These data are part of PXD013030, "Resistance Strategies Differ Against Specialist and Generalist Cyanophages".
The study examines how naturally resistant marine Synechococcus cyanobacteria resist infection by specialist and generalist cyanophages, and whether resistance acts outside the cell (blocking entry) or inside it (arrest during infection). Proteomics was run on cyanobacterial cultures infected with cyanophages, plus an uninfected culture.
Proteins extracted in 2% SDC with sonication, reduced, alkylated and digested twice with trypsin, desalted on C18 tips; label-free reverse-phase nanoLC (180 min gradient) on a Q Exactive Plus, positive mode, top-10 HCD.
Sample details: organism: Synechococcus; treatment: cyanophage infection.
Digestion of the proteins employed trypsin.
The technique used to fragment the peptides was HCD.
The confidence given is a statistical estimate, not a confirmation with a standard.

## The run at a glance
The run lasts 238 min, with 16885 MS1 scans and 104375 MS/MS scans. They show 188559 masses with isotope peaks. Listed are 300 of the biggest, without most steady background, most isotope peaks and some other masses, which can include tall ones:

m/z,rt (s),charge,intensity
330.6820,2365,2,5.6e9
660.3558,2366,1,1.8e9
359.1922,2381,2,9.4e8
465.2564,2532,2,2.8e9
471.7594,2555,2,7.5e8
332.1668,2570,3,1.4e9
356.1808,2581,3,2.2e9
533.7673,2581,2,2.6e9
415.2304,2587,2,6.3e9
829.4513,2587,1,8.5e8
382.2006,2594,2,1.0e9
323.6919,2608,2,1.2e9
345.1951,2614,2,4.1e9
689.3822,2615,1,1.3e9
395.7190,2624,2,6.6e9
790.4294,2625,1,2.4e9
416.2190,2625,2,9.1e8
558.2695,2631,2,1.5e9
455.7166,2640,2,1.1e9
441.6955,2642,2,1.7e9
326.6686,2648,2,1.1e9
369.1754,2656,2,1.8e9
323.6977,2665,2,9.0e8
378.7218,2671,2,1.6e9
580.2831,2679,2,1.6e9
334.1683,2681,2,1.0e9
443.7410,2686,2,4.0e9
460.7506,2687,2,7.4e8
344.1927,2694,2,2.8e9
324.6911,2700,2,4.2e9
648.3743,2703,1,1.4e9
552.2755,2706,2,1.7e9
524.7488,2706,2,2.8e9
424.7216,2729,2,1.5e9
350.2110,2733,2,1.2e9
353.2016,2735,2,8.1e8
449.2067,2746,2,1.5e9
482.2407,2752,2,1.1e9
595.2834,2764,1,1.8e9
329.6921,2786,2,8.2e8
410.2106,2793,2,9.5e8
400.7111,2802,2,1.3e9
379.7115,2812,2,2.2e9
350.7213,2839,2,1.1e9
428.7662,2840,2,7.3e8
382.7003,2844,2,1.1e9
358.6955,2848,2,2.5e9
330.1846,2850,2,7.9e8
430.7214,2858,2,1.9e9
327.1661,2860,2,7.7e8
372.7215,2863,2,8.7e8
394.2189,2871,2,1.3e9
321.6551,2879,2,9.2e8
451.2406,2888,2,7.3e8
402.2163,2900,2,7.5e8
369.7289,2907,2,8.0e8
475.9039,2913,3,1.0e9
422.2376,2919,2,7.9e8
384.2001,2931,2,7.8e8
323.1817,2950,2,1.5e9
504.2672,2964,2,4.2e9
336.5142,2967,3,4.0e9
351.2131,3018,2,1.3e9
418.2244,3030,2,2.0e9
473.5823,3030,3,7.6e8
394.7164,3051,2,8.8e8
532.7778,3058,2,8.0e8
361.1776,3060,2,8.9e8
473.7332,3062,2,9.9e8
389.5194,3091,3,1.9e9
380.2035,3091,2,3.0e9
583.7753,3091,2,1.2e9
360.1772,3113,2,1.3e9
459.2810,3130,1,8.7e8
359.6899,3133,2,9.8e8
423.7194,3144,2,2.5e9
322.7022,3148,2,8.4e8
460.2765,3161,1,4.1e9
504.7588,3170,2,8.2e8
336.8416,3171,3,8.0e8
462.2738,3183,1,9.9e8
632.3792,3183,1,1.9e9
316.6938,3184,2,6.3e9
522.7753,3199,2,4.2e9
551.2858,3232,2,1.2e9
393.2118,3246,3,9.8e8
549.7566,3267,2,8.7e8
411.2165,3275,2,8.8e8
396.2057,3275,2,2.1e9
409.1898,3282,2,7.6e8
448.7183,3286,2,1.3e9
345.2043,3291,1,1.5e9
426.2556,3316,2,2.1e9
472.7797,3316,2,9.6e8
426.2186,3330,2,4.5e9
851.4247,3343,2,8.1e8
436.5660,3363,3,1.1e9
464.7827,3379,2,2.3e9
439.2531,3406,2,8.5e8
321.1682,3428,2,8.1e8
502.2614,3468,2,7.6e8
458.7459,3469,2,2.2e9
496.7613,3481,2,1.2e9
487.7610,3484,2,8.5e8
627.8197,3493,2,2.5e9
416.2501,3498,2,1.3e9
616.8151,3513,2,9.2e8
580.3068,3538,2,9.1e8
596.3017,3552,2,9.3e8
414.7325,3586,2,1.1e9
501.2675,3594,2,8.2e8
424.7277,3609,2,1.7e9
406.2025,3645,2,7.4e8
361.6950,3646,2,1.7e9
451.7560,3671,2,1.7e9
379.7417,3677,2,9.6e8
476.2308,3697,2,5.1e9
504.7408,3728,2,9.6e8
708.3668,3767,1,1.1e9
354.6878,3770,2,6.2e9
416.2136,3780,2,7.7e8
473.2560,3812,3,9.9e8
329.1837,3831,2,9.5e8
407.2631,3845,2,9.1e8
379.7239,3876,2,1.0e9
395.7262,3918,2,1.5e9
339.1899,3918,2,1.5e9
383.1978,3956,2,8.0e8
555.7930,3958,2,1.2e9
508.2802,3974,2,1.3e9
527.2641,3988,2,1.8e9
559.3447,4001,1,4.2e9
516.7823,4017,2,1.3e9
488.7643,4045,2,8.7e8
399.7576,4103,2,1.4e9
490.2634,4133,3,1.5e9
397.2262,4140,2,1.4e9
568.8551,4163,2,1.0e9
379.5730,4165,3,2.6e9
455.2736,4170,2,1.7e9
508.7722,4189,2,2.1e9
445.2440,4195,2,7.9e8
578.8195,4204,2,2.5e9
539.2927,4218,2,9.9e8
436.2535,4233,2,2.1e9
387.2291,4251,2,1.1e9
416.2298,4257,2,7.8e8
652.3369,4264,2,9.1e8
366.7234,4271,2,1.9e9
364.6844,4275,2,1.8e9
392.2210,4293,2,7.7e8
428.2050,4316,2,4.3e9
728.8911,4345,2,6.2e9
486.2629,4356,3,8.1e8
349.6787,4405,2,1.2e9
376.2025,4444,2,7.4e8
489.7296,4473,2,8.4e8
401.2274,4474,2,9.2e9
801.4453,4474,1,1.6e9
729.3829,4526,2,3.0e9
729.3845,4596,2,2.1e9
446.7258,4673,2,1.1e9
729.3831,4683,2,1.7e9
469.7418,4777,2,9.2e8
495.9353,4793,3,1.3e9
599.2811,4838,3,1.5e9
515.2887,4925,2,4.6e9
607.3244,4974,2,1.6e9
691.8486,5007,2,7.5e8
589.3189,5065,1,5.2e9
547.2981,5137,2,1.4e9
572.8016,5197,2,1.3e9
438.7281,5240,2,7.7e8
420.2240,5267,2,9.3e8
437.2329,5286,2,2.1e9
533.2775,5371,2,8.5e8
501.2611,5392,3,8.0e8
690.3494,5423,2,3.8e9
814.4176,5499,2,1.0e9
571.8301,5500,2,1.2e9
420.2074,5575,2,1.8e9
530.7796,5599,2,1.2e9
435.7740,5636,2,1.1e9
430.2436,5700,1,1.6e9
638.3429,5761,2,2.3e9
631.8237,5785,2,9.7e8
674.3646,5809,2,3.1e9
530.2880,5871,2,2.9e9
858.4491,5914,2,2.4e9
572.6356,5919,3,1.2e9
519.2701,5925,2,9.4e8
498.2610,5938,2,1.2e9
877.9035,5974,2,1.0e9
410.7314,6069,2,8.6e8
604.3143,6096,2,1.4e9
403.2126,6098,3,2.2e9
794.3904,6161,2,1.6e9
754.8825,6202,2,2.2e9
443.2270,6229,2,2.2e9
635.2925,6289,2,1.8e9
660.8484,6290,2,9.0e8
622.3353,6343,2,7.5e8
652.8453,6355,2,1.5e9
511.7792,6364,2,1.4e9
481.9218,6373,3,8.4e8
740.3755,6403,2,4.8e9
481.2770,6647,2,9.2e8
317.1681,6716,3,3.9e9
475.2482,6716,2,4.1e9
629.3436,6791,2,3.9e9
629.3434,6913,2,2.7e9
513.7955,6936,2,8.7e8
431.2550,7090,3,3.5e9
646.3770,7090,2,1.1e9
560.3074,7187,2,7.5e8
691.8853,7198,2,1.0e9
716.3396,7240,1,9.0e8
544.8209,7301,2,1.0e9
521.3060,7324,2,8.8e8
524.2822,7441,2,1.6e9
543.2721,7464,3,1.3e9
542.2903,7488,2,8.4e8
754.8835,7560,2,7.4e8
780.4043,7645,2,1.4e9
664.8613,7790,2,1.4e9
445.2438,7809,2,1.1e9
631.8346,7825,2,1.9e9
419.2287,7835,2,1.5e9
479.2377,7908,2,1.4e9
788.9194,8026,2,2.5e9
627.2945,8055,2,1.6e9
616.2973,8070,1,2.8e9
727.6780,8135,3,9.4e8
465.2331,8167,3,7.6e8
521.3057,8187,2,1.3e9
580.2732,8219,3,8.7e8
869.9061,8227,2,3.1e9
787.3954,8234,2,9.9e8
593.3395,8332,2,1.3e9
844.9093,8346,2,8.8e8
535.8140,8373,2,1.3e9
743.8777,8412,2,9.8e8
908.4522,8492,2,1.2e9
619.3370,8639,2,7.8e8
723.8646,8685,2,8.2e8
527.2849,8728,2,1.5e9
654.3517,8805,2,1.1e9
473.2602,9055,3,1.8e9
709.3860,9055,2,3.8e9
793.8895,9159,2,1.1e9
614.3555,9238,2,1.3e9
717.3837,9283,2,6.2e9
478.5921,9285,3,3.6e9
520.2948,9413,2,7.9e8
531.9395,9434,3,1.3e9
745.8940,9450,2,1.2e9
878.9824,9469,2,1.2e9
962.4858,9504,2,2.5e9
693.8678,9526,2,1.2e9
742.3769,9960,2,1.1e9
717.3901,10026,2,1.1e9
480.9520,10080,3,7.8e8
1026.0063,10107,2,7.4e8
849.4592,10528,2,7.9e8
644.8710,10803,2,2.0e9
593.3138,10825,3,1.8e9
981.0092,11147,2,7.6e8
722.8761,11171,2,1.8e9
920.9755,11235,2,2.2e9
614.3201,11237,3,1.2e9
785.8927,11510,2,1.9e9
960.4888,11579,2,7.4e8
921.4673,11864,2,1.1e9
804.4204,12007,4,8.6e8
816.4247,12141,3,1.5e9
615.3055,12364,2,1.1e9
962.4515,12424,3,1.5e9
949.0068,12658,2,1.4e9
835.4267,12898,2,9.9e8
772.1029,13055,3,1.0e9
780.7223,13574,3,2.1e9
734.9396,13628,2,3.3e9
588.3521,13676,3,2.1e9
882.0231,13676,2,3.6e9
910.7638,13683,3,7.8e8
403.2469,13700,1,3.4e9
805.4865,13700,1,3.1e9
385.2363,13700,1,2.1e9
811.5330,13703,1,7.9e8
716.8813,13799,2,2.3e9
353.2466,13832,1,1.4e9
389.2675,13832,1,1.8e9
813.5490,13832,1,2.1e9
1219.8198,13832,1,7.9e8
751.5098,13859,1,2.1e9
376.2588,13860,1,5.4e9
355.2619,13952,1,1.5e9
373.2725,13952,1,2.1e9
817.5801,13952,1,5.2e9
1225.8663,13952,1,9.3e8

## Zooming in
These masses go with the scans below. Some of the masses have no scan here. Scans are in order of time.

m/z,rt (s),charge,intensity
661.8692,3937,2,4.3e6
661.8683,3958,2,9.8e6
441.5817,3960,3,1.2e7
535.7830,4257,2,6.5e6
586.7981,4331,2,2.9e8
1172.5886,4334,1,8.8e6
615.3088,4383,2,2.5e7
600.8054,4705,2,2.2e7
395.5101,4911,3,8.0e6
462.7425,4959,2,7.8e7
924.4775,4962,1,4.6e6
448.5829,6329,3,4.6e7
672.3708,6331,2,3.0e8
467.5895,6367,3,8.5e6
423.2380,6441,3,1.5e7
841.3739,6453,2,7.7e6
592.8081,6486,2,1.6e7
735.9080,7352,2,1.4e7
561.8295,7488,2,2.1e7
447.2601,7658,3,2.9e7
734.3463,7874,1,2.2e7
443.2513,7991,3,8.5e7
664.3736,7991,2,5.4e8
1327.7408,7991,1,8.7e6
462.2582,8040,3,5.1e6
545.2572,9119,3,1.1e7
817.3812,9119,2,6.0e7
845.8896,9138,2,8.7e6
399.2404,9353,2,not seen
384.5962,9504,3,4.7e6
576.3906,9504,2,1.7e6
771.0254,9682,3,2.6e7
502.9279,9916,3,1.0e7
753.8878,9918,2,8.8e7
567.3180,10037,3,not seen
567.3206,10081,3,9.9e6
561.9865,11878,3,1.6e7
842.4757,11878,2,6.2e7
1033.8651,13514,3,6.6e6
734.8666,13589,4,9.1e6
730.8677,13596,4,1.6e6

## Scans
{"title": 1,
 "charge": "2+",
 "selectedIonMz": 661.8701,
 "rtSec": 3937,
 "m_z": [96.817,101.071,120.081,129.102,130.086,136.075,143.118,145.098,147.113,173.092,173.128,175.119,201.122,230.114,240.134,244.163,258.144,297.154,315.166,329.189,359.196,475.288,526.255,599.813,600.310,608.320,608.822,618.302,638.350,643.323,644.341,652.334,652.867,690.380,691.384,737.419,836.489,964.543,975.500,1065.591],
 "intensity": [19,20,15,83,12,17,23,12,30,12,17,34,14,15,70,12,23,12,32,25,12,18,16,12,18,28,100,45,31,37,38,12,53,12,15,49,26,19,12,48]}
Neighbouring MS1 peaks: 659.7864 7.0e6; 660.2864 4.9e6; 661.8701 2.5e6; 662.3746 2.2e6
Assignment: EKTQVVYSQIK
Chance of being right: 99%
Annotated peaks: y(1) = 147.113, y(4) = 475.288, y(5) = 638.350, y(6) = 737.419, y(7) = 836.489, y(8) = 964.543, y(9) = 1065.591, b(2) = 258.144, b(3) = 359.196, y(1)-H2O = 129.102, y(1)-NH3 = 130.086, b(2)-H2O = 240.134, precursor-H2O++ = 652.867, immonium Q = 101.071, immonium Y = 136.075

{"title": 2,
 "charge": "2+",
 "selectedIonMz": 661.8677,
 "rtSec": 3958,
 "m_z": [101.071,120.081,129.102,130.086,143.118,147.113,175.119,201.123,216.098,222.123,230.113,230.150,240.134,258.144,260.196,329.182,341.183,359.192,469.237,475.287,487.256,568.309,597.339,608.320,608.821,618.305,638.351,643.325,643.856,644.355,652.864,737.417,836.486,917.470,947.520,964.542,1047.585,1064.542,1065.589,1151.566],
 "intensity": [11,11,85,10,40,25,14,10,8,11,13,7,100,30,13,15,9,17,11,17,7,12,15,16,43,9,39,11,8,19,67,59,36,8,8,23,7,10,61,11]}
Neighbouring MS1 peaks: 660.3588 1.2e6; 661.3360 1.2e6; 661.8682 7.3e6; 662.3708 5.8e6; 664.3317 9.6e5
The same precursor as scan 1 and at about the same time. The peaks in common include scan 1's b(3), y(1), y(4), y(5), y(6), y(7), y(8) and y(9).
Assignment: EKTQVVYSQIK
Chance of being right: 99%
Annotated peaks: y(1) = 147.113, y(2) = 260.196, y(4) = 475.287, y(5) = 638.351, y(6) = 737.417, y(7) = 836.486, y(8) = 964.542, y(9) = 1065.589, b(2) = 258.144, b(3) = 359.192, y(1)-H2O = 129.102, y(1)-NH3 = 130.086, y(8)-NH3 = 947.520, y(9)-H2O = 1047.585, b(2)-H2O = 240.134, b(3)-H2O = 341.183, b(4)-H2O = 469.237, b(5)-H2O = 568.309, b(8)-H2O = 917.470, a(2) = 230.150, precursor-H2O++ = 652.864, SQ internal = 216.098, TQ internal = 230.113, TQV internal = 329.182, immonium Q = 101.071

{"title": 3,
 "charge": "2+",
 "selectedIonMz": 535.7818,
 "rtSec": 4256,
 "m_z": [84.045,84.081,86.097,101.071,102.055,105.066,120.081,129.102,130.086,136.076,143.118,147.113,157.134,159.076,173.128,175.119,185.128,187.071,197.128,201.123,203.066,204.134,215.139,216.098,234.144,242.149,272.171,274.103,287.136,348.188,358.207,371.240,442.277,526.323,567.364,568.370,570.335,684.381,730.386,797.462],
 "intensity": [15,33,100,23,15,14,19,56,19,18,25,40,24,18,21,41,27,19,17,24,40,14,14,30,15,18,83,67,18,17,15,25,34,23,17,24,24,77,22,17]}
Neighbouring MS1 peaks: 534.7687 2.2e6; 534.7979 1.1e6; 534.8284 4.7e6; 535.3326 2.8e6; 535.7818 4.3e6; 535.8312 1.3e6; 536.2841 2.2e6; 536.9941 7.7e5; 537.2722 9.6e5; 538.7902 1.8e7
Assignment: SDALNQAVPR
Chance of being right: 99%
Annotated peaks: y(1) = 175.119, y(2) = 272.171, y(3) = 371.240, y(4) = 442.277, y(5) = 570.335, y(6) = 684.381, y(7) = 797.462, b(2) = 203.066, b(3) = 274.103, AL-CO internal = 157.134, DA-CO internal = 159.076, AL internal = 185.128, DA internal = 187.071, VP internal = 197.128, immonium Q-NH3 = 84.045, immonium L/I = 86.097, immonium Q = 101.071

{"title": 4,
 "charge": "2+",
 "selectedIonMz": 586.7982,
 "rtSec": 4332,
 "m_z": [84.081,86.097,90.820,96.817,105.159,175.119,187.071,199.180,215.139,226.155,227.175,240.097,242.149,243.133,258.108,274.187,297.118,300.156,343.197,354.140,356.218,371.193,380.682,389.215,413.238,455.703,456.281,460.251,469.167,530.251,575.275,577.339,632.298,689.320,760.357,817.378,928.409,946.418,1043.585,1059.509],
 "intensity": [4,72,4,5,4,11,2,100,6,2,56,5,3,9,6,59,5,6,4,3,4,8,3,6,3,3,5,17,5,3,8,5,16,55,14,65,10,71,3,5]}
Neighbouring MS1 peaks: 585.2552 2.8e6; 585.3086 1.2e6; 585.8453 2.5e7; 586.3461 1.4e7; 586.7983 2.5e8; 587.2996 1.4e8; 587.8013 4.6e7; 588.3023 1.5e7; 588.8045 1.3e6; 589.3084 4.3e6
Assignment: LLEGAGGDADVR
Chance of being right: 99%
Annotated peaks: y(1) = 175.119, y(2) = 274.187, y(3) = 389.215, y(4) = 460.251, y(5) = 575.275, y(6) = 632.298, y(7) = 689.320, y(8) = 760.357, y(8)++ = 380.682, y(9) = 817.378, y(10) = 946.418, y(11) = 1059.509, y(11)++ = 530.251, b(2) = 227.175, b(3) = 356.218, b(4) = 413.238, y(10)-H2O = 928.409, a(2) = 199.180, EG internal = 187.071, LE-CO internal = 215.139, EGA-H2O internal = 240.097, LE internal = 243.133, EGA internal = 258.108, LEG internal = 300.156, LEGA internal = 371.193, immonium L/I = 86.097

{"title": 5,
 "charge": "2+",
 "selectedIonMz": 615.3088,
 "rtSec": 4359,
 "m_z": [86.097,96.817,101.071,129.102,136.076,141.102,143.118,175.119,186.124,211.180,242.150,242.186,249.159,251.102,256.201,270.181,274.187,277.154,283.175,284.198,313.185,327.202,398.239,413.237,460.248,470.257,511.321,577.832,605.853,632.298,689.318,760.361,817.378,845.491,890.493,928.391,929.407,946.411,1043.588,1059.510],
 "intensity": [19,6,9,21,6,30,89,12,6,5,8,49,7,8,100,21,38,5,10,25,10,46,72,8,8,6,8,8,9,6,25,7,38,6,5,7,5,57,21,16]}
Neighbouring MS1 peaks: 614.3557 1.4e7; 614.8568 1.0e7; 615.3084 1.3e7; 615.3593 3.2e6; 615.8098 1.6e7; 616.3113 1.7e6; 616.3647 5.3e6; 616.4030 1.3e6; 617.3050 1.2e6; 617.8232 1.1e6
Compared with scan 4, the neutral mass is about 57.02 Da heavier. The peaks in common include that scan's y(2), y(4), y(6), y(7), y(8), y(9), y(10) and y(11). Moved by the same mass: that scan's b(2) to 284.198, b(3) to 413.237, b(4) to 470.257.
Assignment: (cam)-LLEGAGGDADVR
Chance of being right: 85%
Annotated peaks: y(1) = 175.119, y(2) = 274.187, y(4) = 460.248, y(6) = 632.298, y(7) = 689.318, y(8) = 760.361, y(9) = 817.378, y(10) = 946.411, y(11) = 1059.510, b(2) = 284.198, b(3) = 413.237, b(4) = 470.257, y(10)-NH3 = 929.407, a(1) = 143.118, a(2) = 256.201, immonium L/I = 86.097

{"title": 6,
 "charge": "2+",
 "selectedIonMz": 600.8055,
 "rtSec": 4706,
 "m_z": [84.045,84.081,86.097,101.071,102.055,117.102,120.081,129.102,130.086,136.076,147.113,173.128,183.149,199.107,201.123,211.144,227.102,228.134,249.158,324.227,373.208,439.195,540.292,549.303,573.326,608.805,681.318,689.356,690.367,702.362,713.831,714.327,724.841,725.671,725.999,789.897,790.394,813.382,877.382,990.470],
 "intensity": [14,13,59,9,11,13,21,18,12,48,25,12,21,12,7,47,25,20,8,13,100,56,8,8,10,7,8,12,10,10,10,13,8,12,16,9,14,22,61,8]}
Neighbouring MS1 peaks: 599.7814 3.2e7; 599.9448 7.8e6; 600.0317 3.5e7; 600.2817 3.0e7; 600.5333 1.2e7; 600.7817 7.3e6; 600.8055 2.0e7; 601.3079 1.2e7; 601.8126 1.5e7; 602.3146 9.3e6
Assignment: LPIPASM(ox)GGGER
Chance of being right: 60%
Annotated peaks: y(9) = 877.382, y(9)++ = 439.195, y(10) = 990.470, b(2) = 211.144, b(3) = 324.227, y(9)-CH4SO = 813.382, a(2) = 183.149, immonium E-H2O = 84.045, immonium L/I = 86.097, immonium E = 102.055

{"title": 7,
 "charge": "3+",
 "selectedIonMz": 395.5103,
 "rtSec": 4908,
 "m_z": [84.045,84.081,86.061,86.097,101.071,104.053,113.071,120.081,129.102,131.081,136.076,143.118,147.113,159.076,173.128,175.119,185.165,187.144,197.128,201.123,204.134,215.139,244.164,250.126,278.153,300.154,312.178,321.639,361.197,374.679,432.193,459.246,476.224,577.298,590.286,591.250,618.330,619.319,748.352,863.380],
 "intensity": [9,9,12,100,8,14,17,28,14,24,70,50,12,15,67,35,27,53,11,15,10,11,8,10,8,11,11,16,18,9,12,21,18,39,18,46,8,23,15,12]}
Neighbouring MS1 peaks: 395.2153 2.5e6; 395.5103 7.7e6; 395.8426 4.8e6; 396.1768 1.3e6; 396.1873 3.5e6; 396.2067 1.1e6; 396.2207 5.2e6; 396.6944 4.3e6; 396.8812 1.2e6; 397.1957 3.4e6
Assignment: GTYDGTMFHR
Chance of being right: 99%
Annotated peaks: y(1) = 175.119, y(2) = 312.178, y(3) = 459.246, y(4) = 590.286, y(6) = 748.352, y(6)++ = 374.679, y(7) = 863.380, y(7)++ = 432.193, b(2) = 159.076, a(2) = 131.081, immonium M = 104.053, immonium F = 120.081, immonium Y = 136.076

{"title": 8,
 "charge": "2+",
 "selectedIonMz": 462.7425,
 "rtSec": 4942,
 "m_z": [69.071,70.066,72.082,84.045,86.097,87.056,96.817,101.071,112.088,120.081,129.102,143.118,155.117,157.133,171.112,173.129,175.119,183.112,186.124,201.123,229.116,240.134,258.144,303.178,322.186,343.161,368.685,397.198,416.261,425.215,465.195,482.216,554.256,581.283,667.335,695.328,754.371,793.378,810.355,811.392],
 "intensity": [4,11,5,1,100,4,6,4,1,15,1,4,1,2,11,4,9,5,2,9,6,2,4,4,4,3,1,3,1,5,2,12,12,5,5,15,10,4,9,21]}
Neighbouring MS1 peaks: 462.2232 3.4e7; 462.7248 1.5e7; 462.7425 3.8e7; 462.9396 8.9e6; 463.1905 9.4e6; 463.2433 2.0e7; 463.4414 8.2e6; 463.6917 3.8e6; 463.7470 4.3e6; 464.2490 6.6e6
Assignment: IGSLESYR
Chance of being right: 99%
Annotated peaks: y(1) = 175.119, y(3) = 425.215, y(4) = 554.256, y(5) = 667.335, y(6) = 754.371, y(7) = 811.392, b(2) = 171.112, b(3) = 258.144, y(6)-H2O++ = 368.685, y(7)-H2O = 793.378, y(7)-H2O++ = 397.198, b(3)-H2O = 240.134, a(2) = 143.118, SL-CO internal = 173.129, SL-H2O internal = 183.112, SL internal = 201.123, immonium E-H2O = 84.045, immonium L/I = 86.097, immonium R-NH3 = 112.088
Likely also present: LDNVC(cam)FR/2 at m/z 462.22, with b(2) = 229.116, y(2) = 322.186, b(3) = 343.161, y(3) = 482.216, y(4) = 581.283, y(5) = 695.328, y(6) = 810.355

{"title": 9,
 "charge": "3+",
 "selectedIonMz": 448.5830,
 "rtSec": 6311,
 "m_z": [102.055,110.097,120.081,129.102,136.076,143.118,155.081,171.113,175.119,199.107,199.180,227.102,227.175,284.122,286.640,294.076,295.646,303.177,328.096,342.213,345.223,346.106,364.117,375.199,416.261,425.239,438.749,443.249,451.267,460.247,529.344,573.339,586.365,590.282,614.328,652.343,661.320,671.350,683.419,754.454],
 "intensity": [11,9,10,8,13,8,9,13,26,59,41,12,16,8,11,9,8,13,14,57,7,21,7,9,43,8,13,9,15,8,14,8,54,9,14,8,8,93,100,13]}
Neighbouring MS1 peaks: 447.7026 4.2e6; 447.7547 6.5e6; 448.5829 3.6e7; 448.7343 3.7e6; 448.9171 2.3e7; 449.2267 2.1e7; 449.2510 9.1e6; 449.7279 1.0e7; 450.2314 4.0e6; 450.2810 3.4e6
Assignment: LIESM(ox)APGIIQR
Chance of being right: 99%
Annotated peaks: y(1) = 175.119, y(2) = 303.177, y(3) = 416.261, y(4) = 529.344, y(5) = 586.365, y(6) = 683.419, y(6)++ = 342.213, y(7) = 754.454, b(2) = 227.175, b(4) = 443.249, b(5) = 590.282, b(6) = 661.320, b(4)-H2O = 425.239, a(2) = 199.180, GI-CO internal = 143.118, PG internal = 155.081, GI internal = 171.113, ESM(ox)-H2O internal = 346.106, ESM(ox) internal = 364.117, immonium E = 102.055

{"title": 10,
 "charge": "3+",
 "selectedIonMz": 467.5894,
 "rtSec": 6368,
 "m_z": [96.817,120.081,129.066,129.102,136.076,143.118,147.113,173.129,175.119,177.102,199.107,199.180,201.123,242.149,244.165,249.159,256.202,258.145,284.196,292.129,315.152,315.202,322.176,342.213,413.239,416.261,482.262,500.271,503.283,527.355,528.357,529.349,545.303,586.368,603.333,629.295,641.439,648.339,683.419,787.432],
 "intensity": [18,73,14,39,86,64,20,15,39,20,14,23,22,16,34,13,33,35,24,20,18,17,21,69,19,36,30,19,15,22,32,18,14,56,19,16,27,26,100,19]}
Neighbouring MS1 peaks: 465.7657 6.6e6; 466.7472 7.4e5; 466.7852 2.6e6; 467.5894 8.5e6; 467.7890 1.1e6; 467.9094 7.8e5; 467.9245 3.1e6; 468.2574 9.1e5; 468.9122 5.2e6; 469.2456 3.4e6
Relative to scan 9, the neutral mass is about 57.02 Da heavier. Shared peaks include scan 9's y(1), y(3), y(4), y(5), y(6) and y(6)++. Shifted by that mass: that scan's b(2) to 284.196, b(4) to 500.271.
Assignment: (cam)-LIESM(ox)APGIIQR
Chance of being right: 75%
Annotated peaks: y(1) = 175.119, y(3) = 416.261, y(4) = 529.349, y(5) = 586.368, y(6) = 683.419, y(6)++ = 342.213, b(2) = 284.196, b(3) = 413.239, b(4) = 500.271, b(4)-H2O = 482.262, b(5)-H2O = 629.295, a(1) = 143.118, a(2) = 256.202, IQ internal = 242.149

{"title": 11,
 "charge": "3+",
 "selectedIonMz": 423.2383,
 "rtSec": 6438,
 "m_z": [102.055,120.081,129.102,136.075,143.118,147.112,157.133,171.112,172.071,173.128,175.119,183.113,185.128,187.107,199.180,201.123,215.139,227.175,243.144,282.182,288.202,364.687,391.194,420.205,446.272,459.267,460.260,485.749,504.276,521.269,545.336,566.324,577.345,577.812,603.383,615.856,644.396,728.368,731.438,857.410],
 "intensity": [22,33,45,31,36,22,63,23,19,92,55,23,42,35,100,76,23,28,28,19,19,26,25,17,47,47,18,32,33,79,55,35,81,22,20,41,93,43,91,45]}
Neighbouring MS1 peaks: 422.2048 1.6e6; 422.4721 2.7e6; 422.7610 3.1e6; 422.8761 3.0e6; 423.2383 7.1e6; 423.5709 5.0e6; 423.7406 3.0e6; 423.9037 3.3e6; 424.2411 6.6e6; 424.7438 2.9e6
Assignment: LLALESHLSER
Chance of being right: 99%
Annotated peaks: y(1) = 175.119, y(3) = 391.194, y(4) = 504.276, y(6) = 728.368, y(6)++ = 364.687, y(7) = 857.410, y(8)++ = 485.749, y(9)++ = 521.269, y(10)++ = 577.812, b(2) = 227.175, y(7)-H2O++ = 420.205, a(2) = 199.180, immonium E = 102.055

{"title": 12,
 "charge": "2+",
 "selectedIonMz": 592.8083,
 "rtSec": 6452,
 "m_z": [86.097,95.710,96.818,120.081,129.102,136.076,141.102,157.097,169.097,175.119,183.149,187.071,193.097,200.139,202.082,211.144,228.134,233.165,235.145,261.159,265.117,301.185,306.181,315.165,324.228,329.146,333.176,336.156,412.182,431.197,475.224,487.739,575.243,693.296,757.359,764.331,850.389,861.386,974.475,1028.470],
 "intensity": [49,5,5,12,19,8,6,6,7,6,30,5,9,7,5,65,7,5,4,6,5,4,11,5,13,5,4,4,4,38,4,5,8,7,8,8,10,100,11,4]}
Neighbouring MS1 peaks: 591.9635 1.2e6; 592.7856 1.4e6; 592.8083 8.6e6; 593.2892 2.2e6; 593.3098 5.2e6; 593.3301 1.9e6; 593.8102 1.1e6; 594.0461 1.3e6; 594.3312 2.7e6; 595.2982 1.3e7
Assignment: LPIPASMGGGER
Chance of being right: 99%
Annotated peaks: y(1) = 175.119, y(5) = 475.224, y(7) = 693.296, y(8) = 764.331, y(9) = 861.386, y(9)++ = 431.197, y(10) = 974.475, y(10)++ = 487.739, b(2) = 211.144, b(3) = 324.228, a(2) = 183.149, PA-CO internal = 141.102, PA internal = 169.097, GE internal = 187.071, immonium L/I = 86.097

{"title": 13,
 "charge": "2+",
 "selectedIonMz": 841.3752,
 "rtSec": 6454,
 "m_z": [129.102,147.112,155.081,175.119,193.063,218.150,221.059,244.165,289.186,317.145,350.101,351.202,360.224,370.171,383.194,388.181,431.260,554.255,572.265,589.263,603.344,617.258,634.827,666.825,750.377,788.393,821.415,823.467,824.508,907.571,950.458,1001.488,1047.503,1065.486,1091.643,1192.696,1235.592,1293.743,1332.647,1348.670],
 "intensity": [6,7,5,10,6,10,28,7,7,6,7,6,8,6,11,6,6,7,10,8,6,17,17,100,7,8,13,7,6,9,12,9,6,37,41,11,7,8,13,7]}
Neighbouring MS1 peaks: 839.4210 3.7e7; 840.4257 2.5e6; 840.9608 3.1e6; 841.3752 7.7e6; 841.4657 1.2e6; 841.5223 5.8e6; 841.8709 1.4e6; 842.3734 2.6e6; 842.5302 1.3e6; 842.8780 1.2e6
Assignment: GM(diox)EPGIDEAM(ox)TAAAAAK
Chance of being right: 85%
Annotated peaks: y(1) = 147.112, y(2) = 218.150, y(3) = 289.186, y(4) = 360.224, y(5) = 431.260, y(7) = 603.344, y(8) = 750.377, y(9) = 821.415, y(10) = 950.458, y(11) = 1065.486, y(13) = 1235.592, y(14) = 1332.647, y(14)++ = 666.825, b(2) = 221.059, b(3) = 350.101, b(6) = 617.258, y(1)-H2O = 129.102, y(11)-CH4SO = 1001.488, y(14)-CH4SO++ = 634.827, a(2) = 193.063, a(6) = 589.263, PG internal = 155.081, PGID internal = 383.194

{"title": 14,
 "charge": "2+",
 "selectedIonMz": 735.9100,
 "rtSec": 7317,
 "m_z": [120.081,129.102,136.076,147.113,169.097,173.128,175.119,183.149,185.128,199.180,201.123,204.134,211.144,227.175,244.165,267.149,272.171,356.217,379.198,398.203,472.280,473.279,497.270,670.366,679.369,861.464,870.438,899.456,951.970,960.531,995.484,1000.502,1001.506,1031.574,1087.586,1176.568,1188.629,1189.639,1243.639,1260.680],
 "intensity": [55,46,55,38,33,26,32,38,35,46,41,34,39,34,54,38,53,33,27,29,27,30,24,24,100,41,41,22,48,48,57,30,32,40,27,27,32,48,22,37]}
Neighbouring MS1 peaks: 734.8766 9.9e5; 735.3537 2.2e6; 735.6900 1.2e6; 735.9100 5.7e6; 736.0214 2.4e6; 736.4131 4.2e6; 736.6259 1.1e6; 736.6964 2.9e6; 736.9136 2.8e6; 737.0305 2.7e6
Assignment: IPASAAVNTTVDLAK
Chance of being right: 99%
Annotated peaks: y(1) = 147.113, y(8) = 861.464, y(9) = 960.531, y(10) = 1031.574, y(12) = 1189.639, y(13) = 1260.680, y(14)++ = 679.369, b(2) = 211.144, y(1)-H2O = 129.102, y(2)-NH3 = 201.123, y(13)-NH3 = 1243.639, y(14)-H2O++ = 670.366, a(2) = 183.149, PASAA internal = 398.203, PASAAV internal = 497.270

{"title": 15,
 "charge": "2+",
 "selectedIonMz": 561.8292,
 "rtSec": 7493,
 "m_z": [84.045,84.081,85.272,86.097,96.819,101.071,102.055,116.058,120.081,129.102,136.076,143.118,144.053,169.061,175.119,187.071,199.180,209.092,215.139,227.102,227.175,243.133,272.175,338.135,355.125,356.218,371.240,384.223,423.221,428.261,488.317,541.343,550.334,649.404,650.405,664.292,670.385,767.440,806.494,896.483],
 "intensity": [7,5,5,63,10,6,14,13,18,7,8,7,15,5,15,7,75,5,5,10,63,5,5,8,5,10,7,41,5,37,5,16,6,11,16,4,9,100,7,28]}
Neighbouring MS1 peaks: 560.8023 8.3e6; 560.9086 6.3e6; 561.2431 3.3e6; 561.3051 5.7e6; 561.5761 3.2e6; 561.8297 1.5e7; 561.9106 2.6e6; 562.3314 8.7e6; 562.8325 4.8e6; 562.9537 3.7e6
Assignment: LLEPEIGPVR
Chance of being right: 99%
Annotated peaks: y(1) = 175.119, y(3) = 371.240, y(4) = 428.261, y(5) = 541.343, y(6) = 670.385, y(7) = 767.440, y(7)++ = 384.223, y(8) = 896.483, b(2) = 227.175, b(3) = 356.218, a(2) = 199.180, EP-H2O internal = 209.092, LE-CO internal = 215.139, EP internal = 227.102, LE internal = 243.133, immonium E-H2O = 84.045, immonium L/I = 86.097, immonium E = 102.055

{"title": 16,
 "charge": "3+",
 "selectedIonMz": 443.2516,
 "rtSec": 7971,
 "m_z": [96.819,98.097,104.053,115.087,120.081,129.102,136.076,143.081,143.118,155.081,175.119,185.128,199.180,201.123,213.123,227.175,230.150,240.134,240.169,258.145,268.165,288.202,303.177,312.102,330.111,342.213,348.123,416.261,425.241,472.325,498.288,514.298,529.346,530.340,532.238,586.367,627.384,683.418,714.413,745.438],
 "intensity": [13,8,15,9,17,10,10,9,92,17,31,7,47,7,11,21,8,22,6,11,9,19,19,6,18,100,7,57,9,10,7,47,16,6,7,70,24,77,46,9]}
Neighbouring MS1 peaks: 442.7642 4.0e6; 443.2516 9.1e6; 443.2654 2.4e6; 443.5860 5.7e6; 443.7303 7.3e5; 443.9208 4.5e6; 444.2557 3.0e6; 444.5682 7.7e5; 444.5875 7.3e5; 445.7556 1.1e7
Compared with scan 9, this peptide measures about 15.99 Da lighter. The peaks in common include scan 9's b(2), y(1), y(2), y(3), y(4), y(5), y(6) and y(6)++.
Assignment: LIESMAPGIIQR
Chance of being right: 99%
Annotated peaks: y(1) = 175.119, y(2) = 303.177, y(3) = 416.261, y(4) = 529.346, y(5) = 586.367, y(6) = 683.418, y(6)++ = 342.213, b(2) = 227.175, b(4)-H2O = 425.241, a(2) = 199.180, PG internal = 155.081, PGI internal = 268.165, ESM-H2O internal = 330.111, ESM internal = 348.123, immonium M = 104.053

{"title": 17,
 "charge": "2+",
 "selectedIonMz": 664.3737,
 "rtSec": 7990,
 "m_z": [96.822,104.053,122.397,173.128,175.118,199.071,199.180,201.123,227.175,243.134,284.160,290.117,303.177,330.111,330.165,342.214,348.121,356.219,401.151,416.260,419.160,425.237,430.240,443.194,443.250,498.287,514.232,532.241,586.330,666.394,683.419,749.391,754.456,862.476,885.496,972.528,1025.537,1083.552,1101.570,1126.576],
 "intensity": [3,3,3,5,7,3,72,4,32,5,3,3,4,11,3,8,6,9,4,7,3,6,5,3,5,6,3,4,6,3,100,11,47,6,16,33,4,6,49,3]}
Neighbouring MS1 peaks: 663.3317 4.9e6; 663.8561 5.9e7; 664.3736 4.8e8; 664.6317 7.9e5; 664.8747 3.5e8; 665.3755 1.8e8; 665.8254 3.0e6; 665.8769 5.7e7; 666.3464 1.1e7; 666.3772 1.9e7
Same neutral mass as scan 16, at another charge and at about the same time. Shared peaks include that scan's b(2), y(1), y(2), y(3), y(6) and y(6)++.
Assignment: LIESMAPGIIQR
Chance of being right: 99%
Annotated peaks: y(1) = 175.118, y(2) = 303.177, y(3) = 416.260, y(6) = 683.419, y(6)++ = 342.214, y(7) = 754.456, y(8) = 885.496, y(9) = 972.528, y(10) = 1101.570, b(2) = 227.175, b(3) = 356.219, b(4) = 443.250, y(6)-NH3 = 666.394, y(10)-H2O = 1083.552, b(4)-H2O = 425.237, a(2) = 199.180, IE internal = 243.134, SMA internal = 290.117, ESM-H2O internal = 330.111, IES internal = 330.165, ESM internal = 348.121, ESMA internal = 419.160, immonium M = 104.053

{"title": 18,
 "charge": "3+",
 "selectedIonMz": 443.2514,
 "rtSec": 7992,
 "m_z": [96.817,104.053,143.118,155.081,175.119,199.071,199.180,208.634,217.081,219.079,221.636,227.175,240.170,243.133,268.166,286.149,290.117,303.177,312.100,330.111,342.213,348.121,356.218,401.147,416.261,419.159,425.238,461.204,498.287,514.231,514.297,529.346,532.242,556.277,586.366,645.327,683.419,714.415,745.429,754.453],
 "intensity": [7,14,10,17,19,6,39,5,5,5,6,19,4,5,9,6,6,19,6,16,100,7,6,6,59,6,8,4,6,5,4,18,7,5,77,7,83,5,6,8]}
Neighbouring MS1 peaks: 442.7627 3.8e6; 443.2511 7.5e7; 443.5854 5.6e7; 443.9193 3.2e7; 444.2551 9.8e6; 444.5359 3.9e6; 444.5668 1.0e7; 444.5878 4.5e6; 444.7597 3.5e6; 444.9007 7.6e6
The same neutral mass as scan 17, at another charge and at about the same time. The peaks in common include scan 17's b(2), b(3), y(1), y(2), y(3), y(6), y(6)++ and y(7).
Assignment: LIESMAPGIIQR
Chance of being right: 99%
Annotated peaks: y(1) = 175.119, y(2) = 303.177, y(3) = 416.261, y(3)++ = 208.634, y(4) = 529.346, y(5) = 586.366, y(6) = 683.419, y(6)++ = 342.213, y(7) = 754.453, b(2) = 227.175, b(3) = 356.218, b(6) = 645.327, y(2)-NH3 = 286.149, b(4)-H2O = 425.238, b(5)-H2O = 556.277, a(2) = 199.180, PG internal = 155.081, ES-H2O internal = 199.071, ES internal = 217.081, SM internal = 219.079, IE internal = 243.133, PGI internal = 268.166, SMA internal = 290.117, ESM-H2O internal = 330.111, ESM internal = 348.121, ESMA internal = 419.159, IESM internal = 461.204, immonium M = 104.053

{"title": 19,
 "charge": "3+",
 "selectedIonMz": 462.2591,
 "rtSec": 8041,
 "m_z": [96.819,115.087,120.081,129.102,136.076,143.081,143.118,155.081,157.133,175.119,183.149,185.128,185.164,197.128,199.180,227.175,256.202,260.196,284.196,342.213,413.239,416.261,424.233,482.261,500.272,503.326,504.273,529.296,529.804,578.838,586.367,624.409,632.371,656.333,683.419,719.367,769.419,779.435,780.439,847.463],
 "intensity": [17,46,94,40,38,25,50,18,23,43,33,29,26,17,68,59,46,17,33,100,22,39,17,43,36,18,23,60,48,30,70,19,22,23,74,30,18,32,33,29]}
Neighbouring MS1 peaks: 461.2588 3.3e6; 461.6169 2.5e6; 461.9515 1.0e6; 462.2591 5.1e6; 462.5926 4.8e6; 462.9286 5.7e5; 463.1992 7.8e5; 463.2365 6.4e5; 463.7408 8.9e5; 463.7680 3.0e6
Relative to scan 16, the neutral mass is about 57.02 Da heavier. The peaks in common include scan 16's y(1), y(3), y(5), y(6) and y(6)++. Moved by the same mass: scan 16's b(2) to 284.196.
Assignment: (cam)-LIESMAPGIIQR
Chance of being right: 70%
Annotated peaks: y(1) = 175.119, y(3) = 416.261, y(5) = 586.367, y(6) = 683.419, y(6)++ = 342.213, b(2) = 284.196, b(3) = 413.239, b(4) = 500.272, b(4)-H2O = 482.261, a(1) = 143.118, a(2) = 256.202

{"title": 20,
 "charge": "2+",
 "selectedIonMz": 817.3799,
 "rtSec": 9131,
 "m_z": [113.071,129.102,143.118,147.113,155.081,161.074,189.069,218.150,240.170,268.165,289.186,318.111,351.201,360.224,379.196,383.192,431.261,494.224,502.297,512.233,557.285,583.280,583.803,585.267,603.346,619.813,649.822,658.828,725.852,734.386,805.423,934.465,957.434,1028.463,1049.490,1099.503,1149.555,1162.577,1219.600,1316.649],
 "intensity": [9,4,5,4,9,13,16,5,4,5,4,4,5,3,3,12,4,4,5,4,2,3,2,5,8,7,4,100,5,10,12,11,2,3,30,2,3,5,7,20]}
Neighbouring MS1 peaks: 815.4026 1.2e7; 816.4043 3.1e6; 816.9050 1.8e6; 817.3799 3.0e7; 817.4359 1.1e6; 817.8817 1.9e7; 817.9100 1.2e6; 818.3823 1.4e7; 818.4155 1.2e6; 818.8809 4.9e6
Relative to scan 13, the neutral mass is about 47.99 Da lighter. Shared peaks include that scan's y(1), y(2), y(3), y(4), y(5) and y(7).
Assignment: GMEPGIDEAMTAAAAAK
Chance of being right: 99%
Annotated peaks: y(1) = 147.113, y(2) = 218.150, y(3) = 289.186, y(4) = 360.224, y(5) = 431.261, y(6) = 502.297, y(7) = 603.346, y(8) = 734.386, y(9) = 805.423, y(10) = 934.465, y(11) = 1049.490, y(12) = 1162.577, y(13) = 1219.600, y(14) = 1316.649, y(14)++ = 658.828, b(2) = 189.069, b(3) = 318.111, b(6) = 585.267, y(1)-H2O = 129.102, y(14)-H2O++ = 649.822, a(2) = 161.074, PG internal = 155.081, PGI internal = 268.165, PGID internal = 383.192, PGIDE internal = 512.233

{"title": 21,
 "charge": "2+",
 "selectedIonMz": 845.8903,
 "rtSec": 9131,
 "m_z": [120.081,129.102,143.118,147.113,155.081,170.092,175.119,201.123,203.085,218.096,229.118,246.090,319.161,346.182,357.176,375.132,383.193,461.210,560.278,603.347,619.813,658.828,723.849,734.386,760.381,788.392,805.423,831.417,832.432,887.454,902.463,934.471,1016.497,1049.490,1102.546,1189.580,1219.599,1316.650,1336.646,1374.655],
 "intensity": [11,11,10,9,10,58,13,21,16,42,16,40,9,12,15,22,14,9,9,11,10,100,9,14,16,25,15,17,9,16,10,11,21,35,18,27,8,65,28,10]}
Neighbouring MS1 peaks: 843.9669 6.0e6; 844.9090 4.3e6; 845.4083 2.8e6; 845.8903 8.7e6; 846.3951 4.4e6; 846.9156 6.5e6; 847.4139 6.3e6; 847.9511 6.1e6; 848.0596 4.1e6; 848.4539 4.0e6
Compared with scan 20, the neutral mass is about 57.02 Da heavier. Shared peaks include that scan's y(7), y(8), y(9), y(10), y(11), y(13), y(14) and y(14)++. Moved by the same mass: scan 20's b(2) to 246.090, b(3) to 375.132.
Assignment: (cam)-GMEPGIDEAMTAAAAAK
Chance of being right: 60%
Other contenders: GM(cam)EPGIDEAMTAAAAAK (confidence 10%)
These differ only in where the modification sits.
Annotated peaks, taking the likeliest candidate: y(1) = 147.113, y(7) = 603.347, y(8) = 734.386, y(9) = 805.423, y(10) = 934.471, y(11) = 1049.490, y(13) = 1219.599, y(14) = 1316.650, y(14)++ = 658.828, b(2) = 246.090, b(3) = 375.132, y(1)-H2O = 129.102, y(2)-NH3 = 201.123, y(9)-NH3 = 788.392, a(2) = 218.096, PG internal = 155.081, AM internal = 203.085, ID internal = 229.118, PGID internal = 383.193

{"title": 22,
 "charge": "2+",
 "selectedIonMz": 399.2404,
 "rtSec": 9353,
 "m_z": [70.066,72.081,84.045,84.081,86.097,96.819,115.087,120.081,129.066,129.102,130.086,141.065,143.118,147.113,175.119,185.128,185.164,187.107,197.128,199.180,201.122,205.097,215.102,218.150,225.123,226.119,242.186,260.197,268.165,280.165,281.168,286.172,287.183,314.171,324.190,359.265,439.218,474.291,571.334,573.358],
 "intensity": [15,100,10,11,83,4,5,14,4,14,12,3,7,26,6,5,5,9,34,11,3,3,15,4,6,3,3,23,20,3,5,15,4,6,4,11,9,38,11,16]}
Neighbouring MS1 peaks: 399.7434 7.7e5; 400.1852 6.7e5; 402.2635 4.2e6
Assignment: (pyro)-QLVDVLK
Chance of being right: 99%
Annotated peaks: y(1) = 147.113, y(2) = 260.197, y(3) = 359.265, y(4) = 474.291, y(5) = 573.358, y(5)++ = 287.183, b(2) = 225.123, b(3) = 324.190, b(4) = 439.218, y(1)-H2O = 129.102, y(1)-NH3 = 130.086, y(2)-H2O = 242.186, a(1) = 84.045, a(2) = 197.128, VD-CO internal = 187.107, VD internal = 215.102, VDV internal = 314.171, immonium V = 72.081, immonium K-NH3 = 84.081, immonium L/I = 86.097

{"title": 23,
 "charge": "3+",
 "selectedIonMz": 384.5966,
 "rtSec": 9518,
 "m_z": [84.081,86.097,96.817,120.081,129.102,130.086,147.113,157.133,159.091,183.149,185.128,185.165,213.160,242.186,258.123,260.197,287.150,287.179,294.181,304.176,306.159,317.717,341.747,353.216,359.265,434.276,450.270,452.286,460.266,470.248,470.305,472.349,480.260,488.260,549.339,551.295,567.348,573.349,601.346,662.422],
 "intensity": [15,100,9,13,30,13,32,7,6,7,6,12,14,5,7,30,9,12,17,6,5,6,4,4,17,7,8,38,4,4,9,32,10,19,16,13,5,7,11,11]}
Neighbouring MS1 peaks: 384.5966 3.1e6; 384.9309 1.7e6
Assignment: ELKVPILVIK
Chance of being right: 99%
Annotated peaks: y(1) = 147.113, y(2) = 260.197, y(3) = 359.265, y(4) = 472.349, y(6)++ = 341.747, b(5) = 567.348, y(1)-H2O = 129.102, y(1)-NH3 = 130.086, y(2)-H2O = 242.186, b(3)-H2O = 353.216, b(4)-H2O = 452.286, b(5)-H2O = 549.339, b(6)-H2O = 662.422, LV-CO internal = 185.165, LV internal = 213.160, immonium K-NH3 = 84.081, immonium L/I = 86.097
Likely also present: FRPSLAWFK/3 at m/z 384.55, with y(2) = 294.181, b(2) = 304.176, y(3) = 480.260, b(4) = 488.260, y(4) = 551.295, b(5) = 601.346

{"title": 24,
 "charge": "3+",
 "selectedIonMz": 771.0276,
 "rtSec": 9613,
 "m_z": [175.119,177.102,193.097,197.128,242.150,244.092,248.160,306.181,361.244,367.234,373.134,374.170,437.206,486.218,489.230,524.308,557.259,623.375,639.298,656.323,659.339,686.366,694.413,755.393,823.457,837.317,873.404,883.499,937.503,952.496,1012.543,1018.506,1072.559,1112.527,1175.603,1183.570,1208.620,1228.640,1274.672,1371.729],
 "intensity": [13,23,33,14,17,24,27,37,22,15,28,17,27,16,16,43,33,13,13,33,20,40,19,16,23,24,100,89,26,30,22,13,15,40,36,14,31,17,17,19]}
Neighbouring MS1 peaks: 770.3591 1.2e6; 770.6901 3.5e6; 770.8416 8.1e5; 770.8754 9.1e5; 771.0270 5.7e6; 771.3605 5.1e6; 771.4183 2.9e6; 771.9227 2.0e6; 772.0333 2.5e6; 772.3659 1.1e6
Assignment: NEELAVVGGGDSAC(cam)EEAVYLTK
Chance of being right: 99%
Annotated peaks: y(2) = 248.160, y(3) = 361.244, y(4) = 524.308, y(5) = 623.375, y(6) = 694.413, y(7) = 823.457, y(8) = 952.496, y(9) = 1112.527, y(10) = 1183.570, b(2) = 244.092, b(3) = 373.134, b(4) = 486.218, b(5) = 557.259, b(6) = 656.323, b(7) = 755.393, b(6)-NH3 = 639.298

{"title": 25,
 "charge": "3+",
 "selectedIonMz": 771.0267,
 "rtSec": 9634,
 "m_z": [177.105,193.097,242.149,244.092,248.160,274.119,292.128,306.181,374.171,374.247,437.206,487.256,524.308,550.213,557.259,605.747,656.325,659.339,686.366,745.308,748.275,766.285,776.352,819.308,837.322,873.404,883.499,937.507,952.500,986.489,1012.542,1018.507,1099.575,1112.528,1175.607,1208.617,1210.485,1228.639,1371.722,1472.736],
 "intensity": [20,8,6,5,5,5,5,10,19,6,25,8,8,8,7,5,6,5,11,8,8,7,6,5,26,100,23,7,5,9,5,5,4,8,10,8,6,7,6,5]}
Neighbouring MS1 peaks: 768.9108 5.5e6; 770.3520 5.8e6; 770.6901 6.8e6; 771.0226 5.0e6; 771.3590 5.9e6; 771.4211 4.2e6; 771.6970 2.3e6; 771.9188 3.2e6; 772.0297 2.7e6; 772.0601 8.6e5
Same precursor as scan 24 and at about the same time. Shared peaks include scan 24's b(2), b(5), b(6), y(2), y(4), y(8) and y(9).
Assignment: NEELAVVGGGDSAC(cam)EEAVYLTK
Chance of being right: 90%
Annotated peaks: y(2) = 248.160, y(4) = 524.308, y(8) = 952.500, y(9) = 1112.528, b(2) = 244.092, b(5) = 557.259, b(6) = 656.325

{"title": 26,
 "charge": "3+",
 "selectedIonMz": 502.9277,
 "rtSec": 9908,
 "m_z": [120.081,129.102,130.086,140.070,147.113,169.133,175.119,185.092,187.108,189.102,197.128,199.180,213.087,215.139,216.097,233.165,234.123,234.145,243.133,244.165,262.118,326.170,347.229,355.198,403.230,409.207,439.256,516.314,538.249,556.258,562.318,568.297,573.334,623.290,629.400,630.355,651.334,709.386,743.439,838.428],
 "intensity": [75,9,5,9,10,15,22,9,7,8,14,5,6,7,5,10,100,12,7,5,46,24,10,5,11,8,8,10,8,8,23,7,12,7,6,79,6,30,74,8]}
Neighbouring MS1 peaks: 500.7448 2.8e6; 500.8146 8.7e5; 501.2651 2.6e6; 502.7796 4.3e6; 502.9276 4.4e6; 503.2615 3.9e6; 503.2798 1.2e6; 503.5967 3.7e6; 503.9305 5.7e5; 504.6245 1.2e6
Assignment: ETPVELEFSQISK
Chance of being right: 99%
Annotated peaks: y(1) = 147.113, y(2) = 234.145, y(3) = 347.229, y(5) = 562.318, y(6) = 709.386, y(6)++ = 355.198, y(7) = 838.428, b(5) = 556.258, y(1)-H2O = 129.102, y(1)-NH3 = 130.086, b(2)-H2O = 213.087, b(4)-H2O = 409.207, b(5)-H2O = 538.249, b(6)-H2O = 651.334, PVE internal = 326.170, PVEL internal = 439.256, PVELE internal = 568.297, immonium F = 120.081

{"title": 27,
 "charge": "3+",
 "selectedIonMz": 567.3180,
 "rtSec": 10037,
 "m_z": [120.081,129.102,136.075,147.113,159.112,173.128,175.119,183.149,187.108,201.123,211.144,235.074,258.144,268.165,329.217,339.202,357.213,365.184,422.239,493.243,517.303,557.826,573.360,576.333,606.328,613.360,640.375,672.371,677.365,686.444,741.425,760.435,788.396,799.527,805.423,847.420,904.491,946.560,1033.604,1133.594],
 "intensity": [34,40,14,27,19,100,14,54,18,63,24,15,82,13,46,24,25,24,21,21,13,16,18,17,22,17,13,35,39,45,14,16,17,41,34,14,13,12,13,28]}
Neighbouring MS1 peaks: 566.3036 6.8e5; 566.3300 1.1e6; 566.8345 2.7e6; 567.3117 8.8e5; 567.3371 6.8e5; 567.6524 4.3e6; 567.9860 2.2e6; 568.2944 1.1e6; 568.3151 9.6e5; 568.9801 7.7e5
Assignment: SLGVPIGATVQAIQAM(ox)K
Chance of being right: 99%
Annotated peaks: y(1) = 147.113, y(3) = 365.184, y(4) = 493.243, y(5) = 606.328, y(6) = 677.365, y(7) = 805.423, y(8) = 904.491, y(11) = 1133.594, y(13)++ = 672.371, b(2) = 201.123, b(3) = 258.144, b(4) = 357.213, y(1)-H2O = 129.102, y(7)-CH4SO = 741.425, y(7)-NH3 = 788.396, y(13)-CH4SO++ = 640.375, b(4)-H2O = 339.202, a(2) = 173.128, a(4) = 329.217, PI-CO internal = 183.149, PI internal = 211.144, PIG internal = 268.165

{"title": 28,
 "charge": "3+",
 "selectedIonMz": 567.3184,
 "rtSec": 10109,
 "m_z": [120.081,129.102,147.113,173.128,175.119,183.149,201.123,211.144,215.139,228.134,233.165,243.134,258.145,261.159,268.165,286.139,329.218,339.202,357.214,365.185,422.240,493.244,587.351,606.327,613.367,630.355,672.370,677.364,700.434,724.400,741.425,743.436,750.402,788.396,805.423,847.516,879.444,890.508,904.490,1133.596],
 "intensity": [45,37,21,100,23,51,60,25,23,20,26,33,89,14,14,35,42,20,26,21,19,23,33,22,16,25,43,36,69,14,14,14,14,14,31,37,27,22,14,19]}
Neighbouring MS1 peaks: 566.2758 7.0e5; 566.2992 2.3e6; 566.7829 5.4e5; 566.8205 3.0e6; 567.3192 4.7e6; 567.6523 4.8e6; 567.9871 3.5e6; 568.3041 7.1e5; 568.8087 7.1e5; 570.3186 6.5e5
The same precursor as scan 27. Shared peaks include scan 27's y(3), y(4), y(5), y(6), y(7), y(8), y(11) and y(13)++.
Assignment: SLGVPIGATVQAIQAM(ox)K
Chance of being right: 99%
Annotated peaks: y(1) = 147.113, y(3) = 365.185, y(4) = 493.244, y(5) = 606.327, y(6) = 677.364, y(7) = 805.423, y(8) = 904.490, y(11) = 1133.596, y(13)++ = 672.370, b(2) = 201.123, b(3) = 258.145, b(4) = 357.214, y(1)-H2O = 129.102, y(6)-CH4SO = 613.367, y(7)-CH4SO = 741.425, y(7)-NH3 = 788.396, b(4)-H2O = 339.202, a(2) = 173.128, a(4) = 329.218, PI-CO internal = 183.149, PI internal = 211.144, VQ internal = 228.134, PIG internal = 268.165

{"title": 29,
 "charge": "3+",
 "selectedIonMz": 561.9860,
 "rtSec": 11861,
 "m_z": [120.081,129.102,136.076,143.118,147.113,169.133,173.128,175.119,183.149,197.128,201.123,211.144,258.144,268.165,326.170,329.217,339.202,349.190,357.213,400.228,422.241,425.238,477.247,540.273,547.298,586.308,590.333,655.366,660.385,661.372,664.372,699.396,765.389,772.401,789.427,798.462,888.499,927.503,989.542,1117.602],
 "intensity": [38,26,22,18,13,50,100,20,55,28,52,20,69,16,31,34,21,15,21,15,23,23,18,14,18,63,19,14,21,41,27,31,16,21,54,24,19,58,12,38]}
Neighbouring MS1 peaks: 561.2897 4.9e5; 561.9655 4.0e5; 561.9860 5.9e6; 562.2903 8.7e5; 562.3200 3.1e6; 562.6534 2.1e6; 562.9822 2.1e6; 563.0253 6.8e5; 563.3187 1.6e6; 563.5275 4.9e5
Relative to scan 27, the neutral mass is about 16.00 Da lighter. Shared peaks include scan 27's b(2), b(3), b(4) and y(1). Shifted by that mass: scan 27's y(3) to 349.190, y(4) to 477.247, y(5) to 590.333, y(6) to 661.372, y(7) to 789.427.
Assignment: SLGVPIGATVQAIQAMK
Chance of being right: 99%
Annotated peaks: y(1) = 147.113, y(3) = 349.190, y(4) = 477.247, y(5) = 590.333, y(6) = 661.372, y(7) = 789.427, y(8) = 888.499, y(9) = 989.542, y(11) = 1117.602, y(13)++ = 664.372, b(2) = 201.123, b(3) = 258.144, b(4) = 357.213, y(1)-H2O = 129.102, y(7)-NH3 = 772.401, y(13)-H2O++ = 655.366, b(4)-H2O = 339.202, a(2) = 173.128, a(4) = 329.217, VP-CO internal = 169.133, PI-CO internal = 183.149, VP internal = 197.128, PI internal = 211.144, PIG internal = 268.165

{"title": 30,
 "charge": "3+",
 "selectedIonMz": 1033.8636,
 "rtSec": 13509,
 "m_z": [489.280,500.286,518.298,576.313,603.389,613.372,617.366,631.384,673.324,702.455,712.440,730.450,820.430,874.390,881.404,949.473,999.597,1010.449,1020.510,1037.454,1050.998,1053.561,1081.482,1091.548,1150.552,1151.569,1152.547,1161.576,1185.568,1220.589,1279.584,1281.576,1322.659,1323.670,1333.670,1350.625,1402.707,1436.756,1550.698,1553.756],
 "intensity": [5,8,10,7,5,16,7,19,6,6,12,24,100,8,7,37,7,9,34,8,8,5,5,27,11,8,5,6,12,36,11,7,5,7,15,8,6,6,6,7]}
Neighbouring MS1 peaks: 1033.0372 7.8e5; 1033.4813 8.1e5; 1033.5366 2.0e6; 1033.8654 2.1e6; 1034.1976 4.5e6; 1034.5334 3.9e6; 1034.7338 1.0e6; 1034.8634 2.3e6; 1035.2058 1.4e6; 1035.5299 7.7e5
Assignment: LVTFGIVPTAPETGYGYIEAAEPFSGGSLR
Chance of being right: 90%
Annotated peaks: y(5) = 489.280, y(6) = 576.313, y(8) = 820.430, y(9) = 949.473, y(10) = 1020.510, y(11) = 1091.548, y(12) = 1220.589, y(13) = 1333.670, y(15) = 1553.756, y(20)++ = 1050.998, y(23)++ = 1185.568, b(5) = 518.298, b(6) = 631.384, b(7) = 730.450, b(5)-H2O = 500.286, b(6)-H2O = 613.372, b(7)-H2O = 712.440, a(6) = 603.389, a(7) = 702.455

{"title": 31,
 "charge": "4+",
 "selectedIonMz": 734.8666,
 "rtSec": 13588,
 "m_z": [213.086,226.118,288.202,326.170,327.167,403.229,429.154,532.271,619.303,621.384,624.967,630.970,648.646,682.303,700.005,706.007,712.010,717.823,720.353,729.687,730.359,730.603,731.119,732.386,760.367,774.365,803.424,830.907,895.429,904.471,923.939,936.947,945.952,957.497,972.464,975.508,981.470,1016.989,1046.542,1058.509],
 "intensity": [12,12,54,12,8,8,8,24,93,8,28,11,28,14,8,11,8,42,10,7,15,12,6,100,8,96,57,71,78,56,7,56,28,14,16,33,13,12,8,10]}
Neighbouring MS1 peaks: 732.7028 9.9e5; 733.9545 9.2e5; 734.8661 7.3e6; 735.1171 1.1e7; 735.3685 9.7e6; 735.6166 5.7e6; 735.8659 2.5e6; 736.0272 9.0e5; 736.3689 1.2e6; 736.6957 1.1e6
Assignment: M(ox)GSHPSLATAEHGAALLETAATALSEDLR
Chance of being right: 98%
Annotated peaks: y(2) = 288.202, y(3) = 403.229, y(4) = 532.271, y(5) = 619.303, y(6) = 732.386, y(7) = 803.424, y(8) = 904.471, y(9) = 975.508, y(10) = 1046.542, b(4) = 429.154, b(14)++ = 682.303, b(15)++ = 717.823, b(16)++ = 774.365, b(17)++ = 830.907, b(18)++ = 895.429, b(19)++ = 945.952, b(19)+++ = 630.970, b(20)++ = 981.470, b(21)++ = 1016.989, b(22)+++ = 712.010, y(9)-H2O = 957.497, b(19)-H2O++ = 936.947, b(20)-H2O++ = 972.464, b(22)-H2O++ = 1058.509, precursor-H2O++++ = 730.359, precursor-NH3++++ = 730.603

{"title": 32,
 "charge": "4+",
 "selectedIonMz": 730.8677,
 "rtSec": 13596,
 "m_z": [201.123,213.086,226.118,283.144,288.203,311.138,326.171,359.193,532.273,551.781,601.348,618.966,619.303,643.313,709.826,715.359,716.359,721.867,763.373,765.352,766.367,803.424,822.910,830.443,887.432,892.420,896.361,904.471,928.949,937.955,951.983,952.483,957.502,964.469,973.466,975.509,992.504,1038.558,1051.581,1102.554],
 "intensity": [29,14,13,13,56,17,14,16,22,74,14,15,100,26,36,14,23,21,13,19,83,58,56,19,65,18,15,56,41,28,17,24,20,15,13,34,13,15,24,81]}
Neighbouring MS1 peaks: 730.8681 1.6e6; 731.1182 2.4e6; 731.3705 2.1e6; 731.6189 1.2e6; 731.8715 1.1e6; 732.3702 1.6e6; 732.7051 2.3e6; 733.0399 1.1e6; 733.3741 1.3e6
Compared with scan 31, this peptide measures about 16.00 Da lighter. Shared peaks include that scan's y(2), y(4), y(5), y(7), y(8) and y(9). Moved by the same mass, divided by the ion's charge: scan 31's b(15)++ to 709.826, b(16)++ to 766.367, b(17)++ to 822.910, b(18)++ to 887.432, b(19)++ to 937.955.
Assignment: MGSHPSLATAEHGAALLETAATALSEDLR
Chance of being right: 90%
Annotated peaks: y(2) = 288.203, y(4) = 532.273, y(5) = 619.303, y(7) = 803.424, y(8) = 904.471, y(9) = 975.509, b(15)++ = 709.826, b(16)++ = 766.367, b(17)++ = 822.910, b(18)++ = 887.432, b(19)++ = 937.955, b(20)++ = 973.466, y(6)-NH3 = 715.359, y(9)-H2O = 957.502, b(19)-H2O++ = 928.949, b(20)-H2O++ = 964.469, SL internal = 201.123

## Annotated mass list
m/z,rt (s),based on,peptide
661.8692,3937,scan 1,EKTQVVYSQIK
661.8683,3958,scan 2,EKTQVVYSQIK
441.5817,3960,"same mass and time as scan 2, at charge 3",EKTQVVYSQIK
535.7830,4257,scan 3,SDALNQAVPR
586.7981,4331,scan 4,LLEGAGGDADVR
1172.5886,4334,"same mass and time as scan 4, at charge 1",LLEGAGGDADVR
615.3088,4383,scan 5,(cam)-LLEGAGGDADVR
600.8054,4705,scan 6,LPIPASM(ox)GGGER (uncertain)
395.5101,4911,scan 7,GTYDGTMFHR
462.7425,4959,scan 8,IGSLESYR
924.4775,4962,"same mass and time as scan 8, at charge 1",IGSLESYR
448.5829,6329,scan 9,LIESM(ox)APGIIQR
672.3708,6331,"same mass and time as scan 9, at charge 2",LIESM(ox)APGIIQR
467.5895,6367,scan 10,(cam)-LIESM(ox)APGIIQR (uncertain)
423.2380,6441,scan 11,LLALESHLSER
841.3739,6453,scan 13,GM(diox)EPGIDEAM(ox)TAAAAAK
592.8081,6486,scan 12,LPIPASMGGGER
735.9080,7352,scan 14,IPASAAVNTTVDLAK
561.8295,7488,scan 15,LLEPEIGPVR
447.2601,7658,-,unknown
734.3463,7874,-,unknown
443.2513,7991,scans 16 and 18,LIESMAPGIIQR
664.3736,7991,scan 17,LIESMAPGIIQR
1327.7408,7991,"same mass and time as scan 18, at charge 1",LIESMAPGIIQR
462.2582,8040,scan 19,(cam)-LIESMAPGIIQR (uncertain)
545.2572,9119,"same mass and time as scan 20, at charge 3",GMEPGIDEAMTAAAAAK
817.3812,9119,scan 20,GMEPGIDEAMTAAAAAK
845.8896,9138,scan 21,(cam)-GMEPGIDEAMTAAAAAK (uncertain)
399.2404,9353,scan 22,(pyro)-QLVDVLK
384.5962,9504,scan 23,ELKVPILVIK
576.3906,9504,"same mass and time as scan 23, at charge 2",ELKVPILVIK
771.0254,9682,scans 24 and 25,NEELAVVGGGDSAC(cam)EEAVYLTK
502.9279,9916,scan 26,ETPVELEFSQISK
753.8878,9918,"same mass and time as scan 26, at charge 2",ETPVELEFSQISK
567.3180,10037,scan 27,SLGVPIGATVQAIQAM(ox)K
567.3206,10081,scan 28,SLGVPIGATVQAIQAM(ox)K
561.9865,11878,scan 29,SLGVPIGATVQAIQAMK
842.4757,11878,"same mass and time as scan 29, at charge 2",SLGVPIGATVQAIQAMK
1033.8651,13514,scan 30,LVTFGIVPTAPETGYGYIEAAEPFSGGSLR
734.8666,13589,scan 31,M(ox)GSHPSLATAEHGAALLETAATALSEDLR
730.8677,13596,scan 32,MGSHPSLATAEHGAALLETAATALSEDLR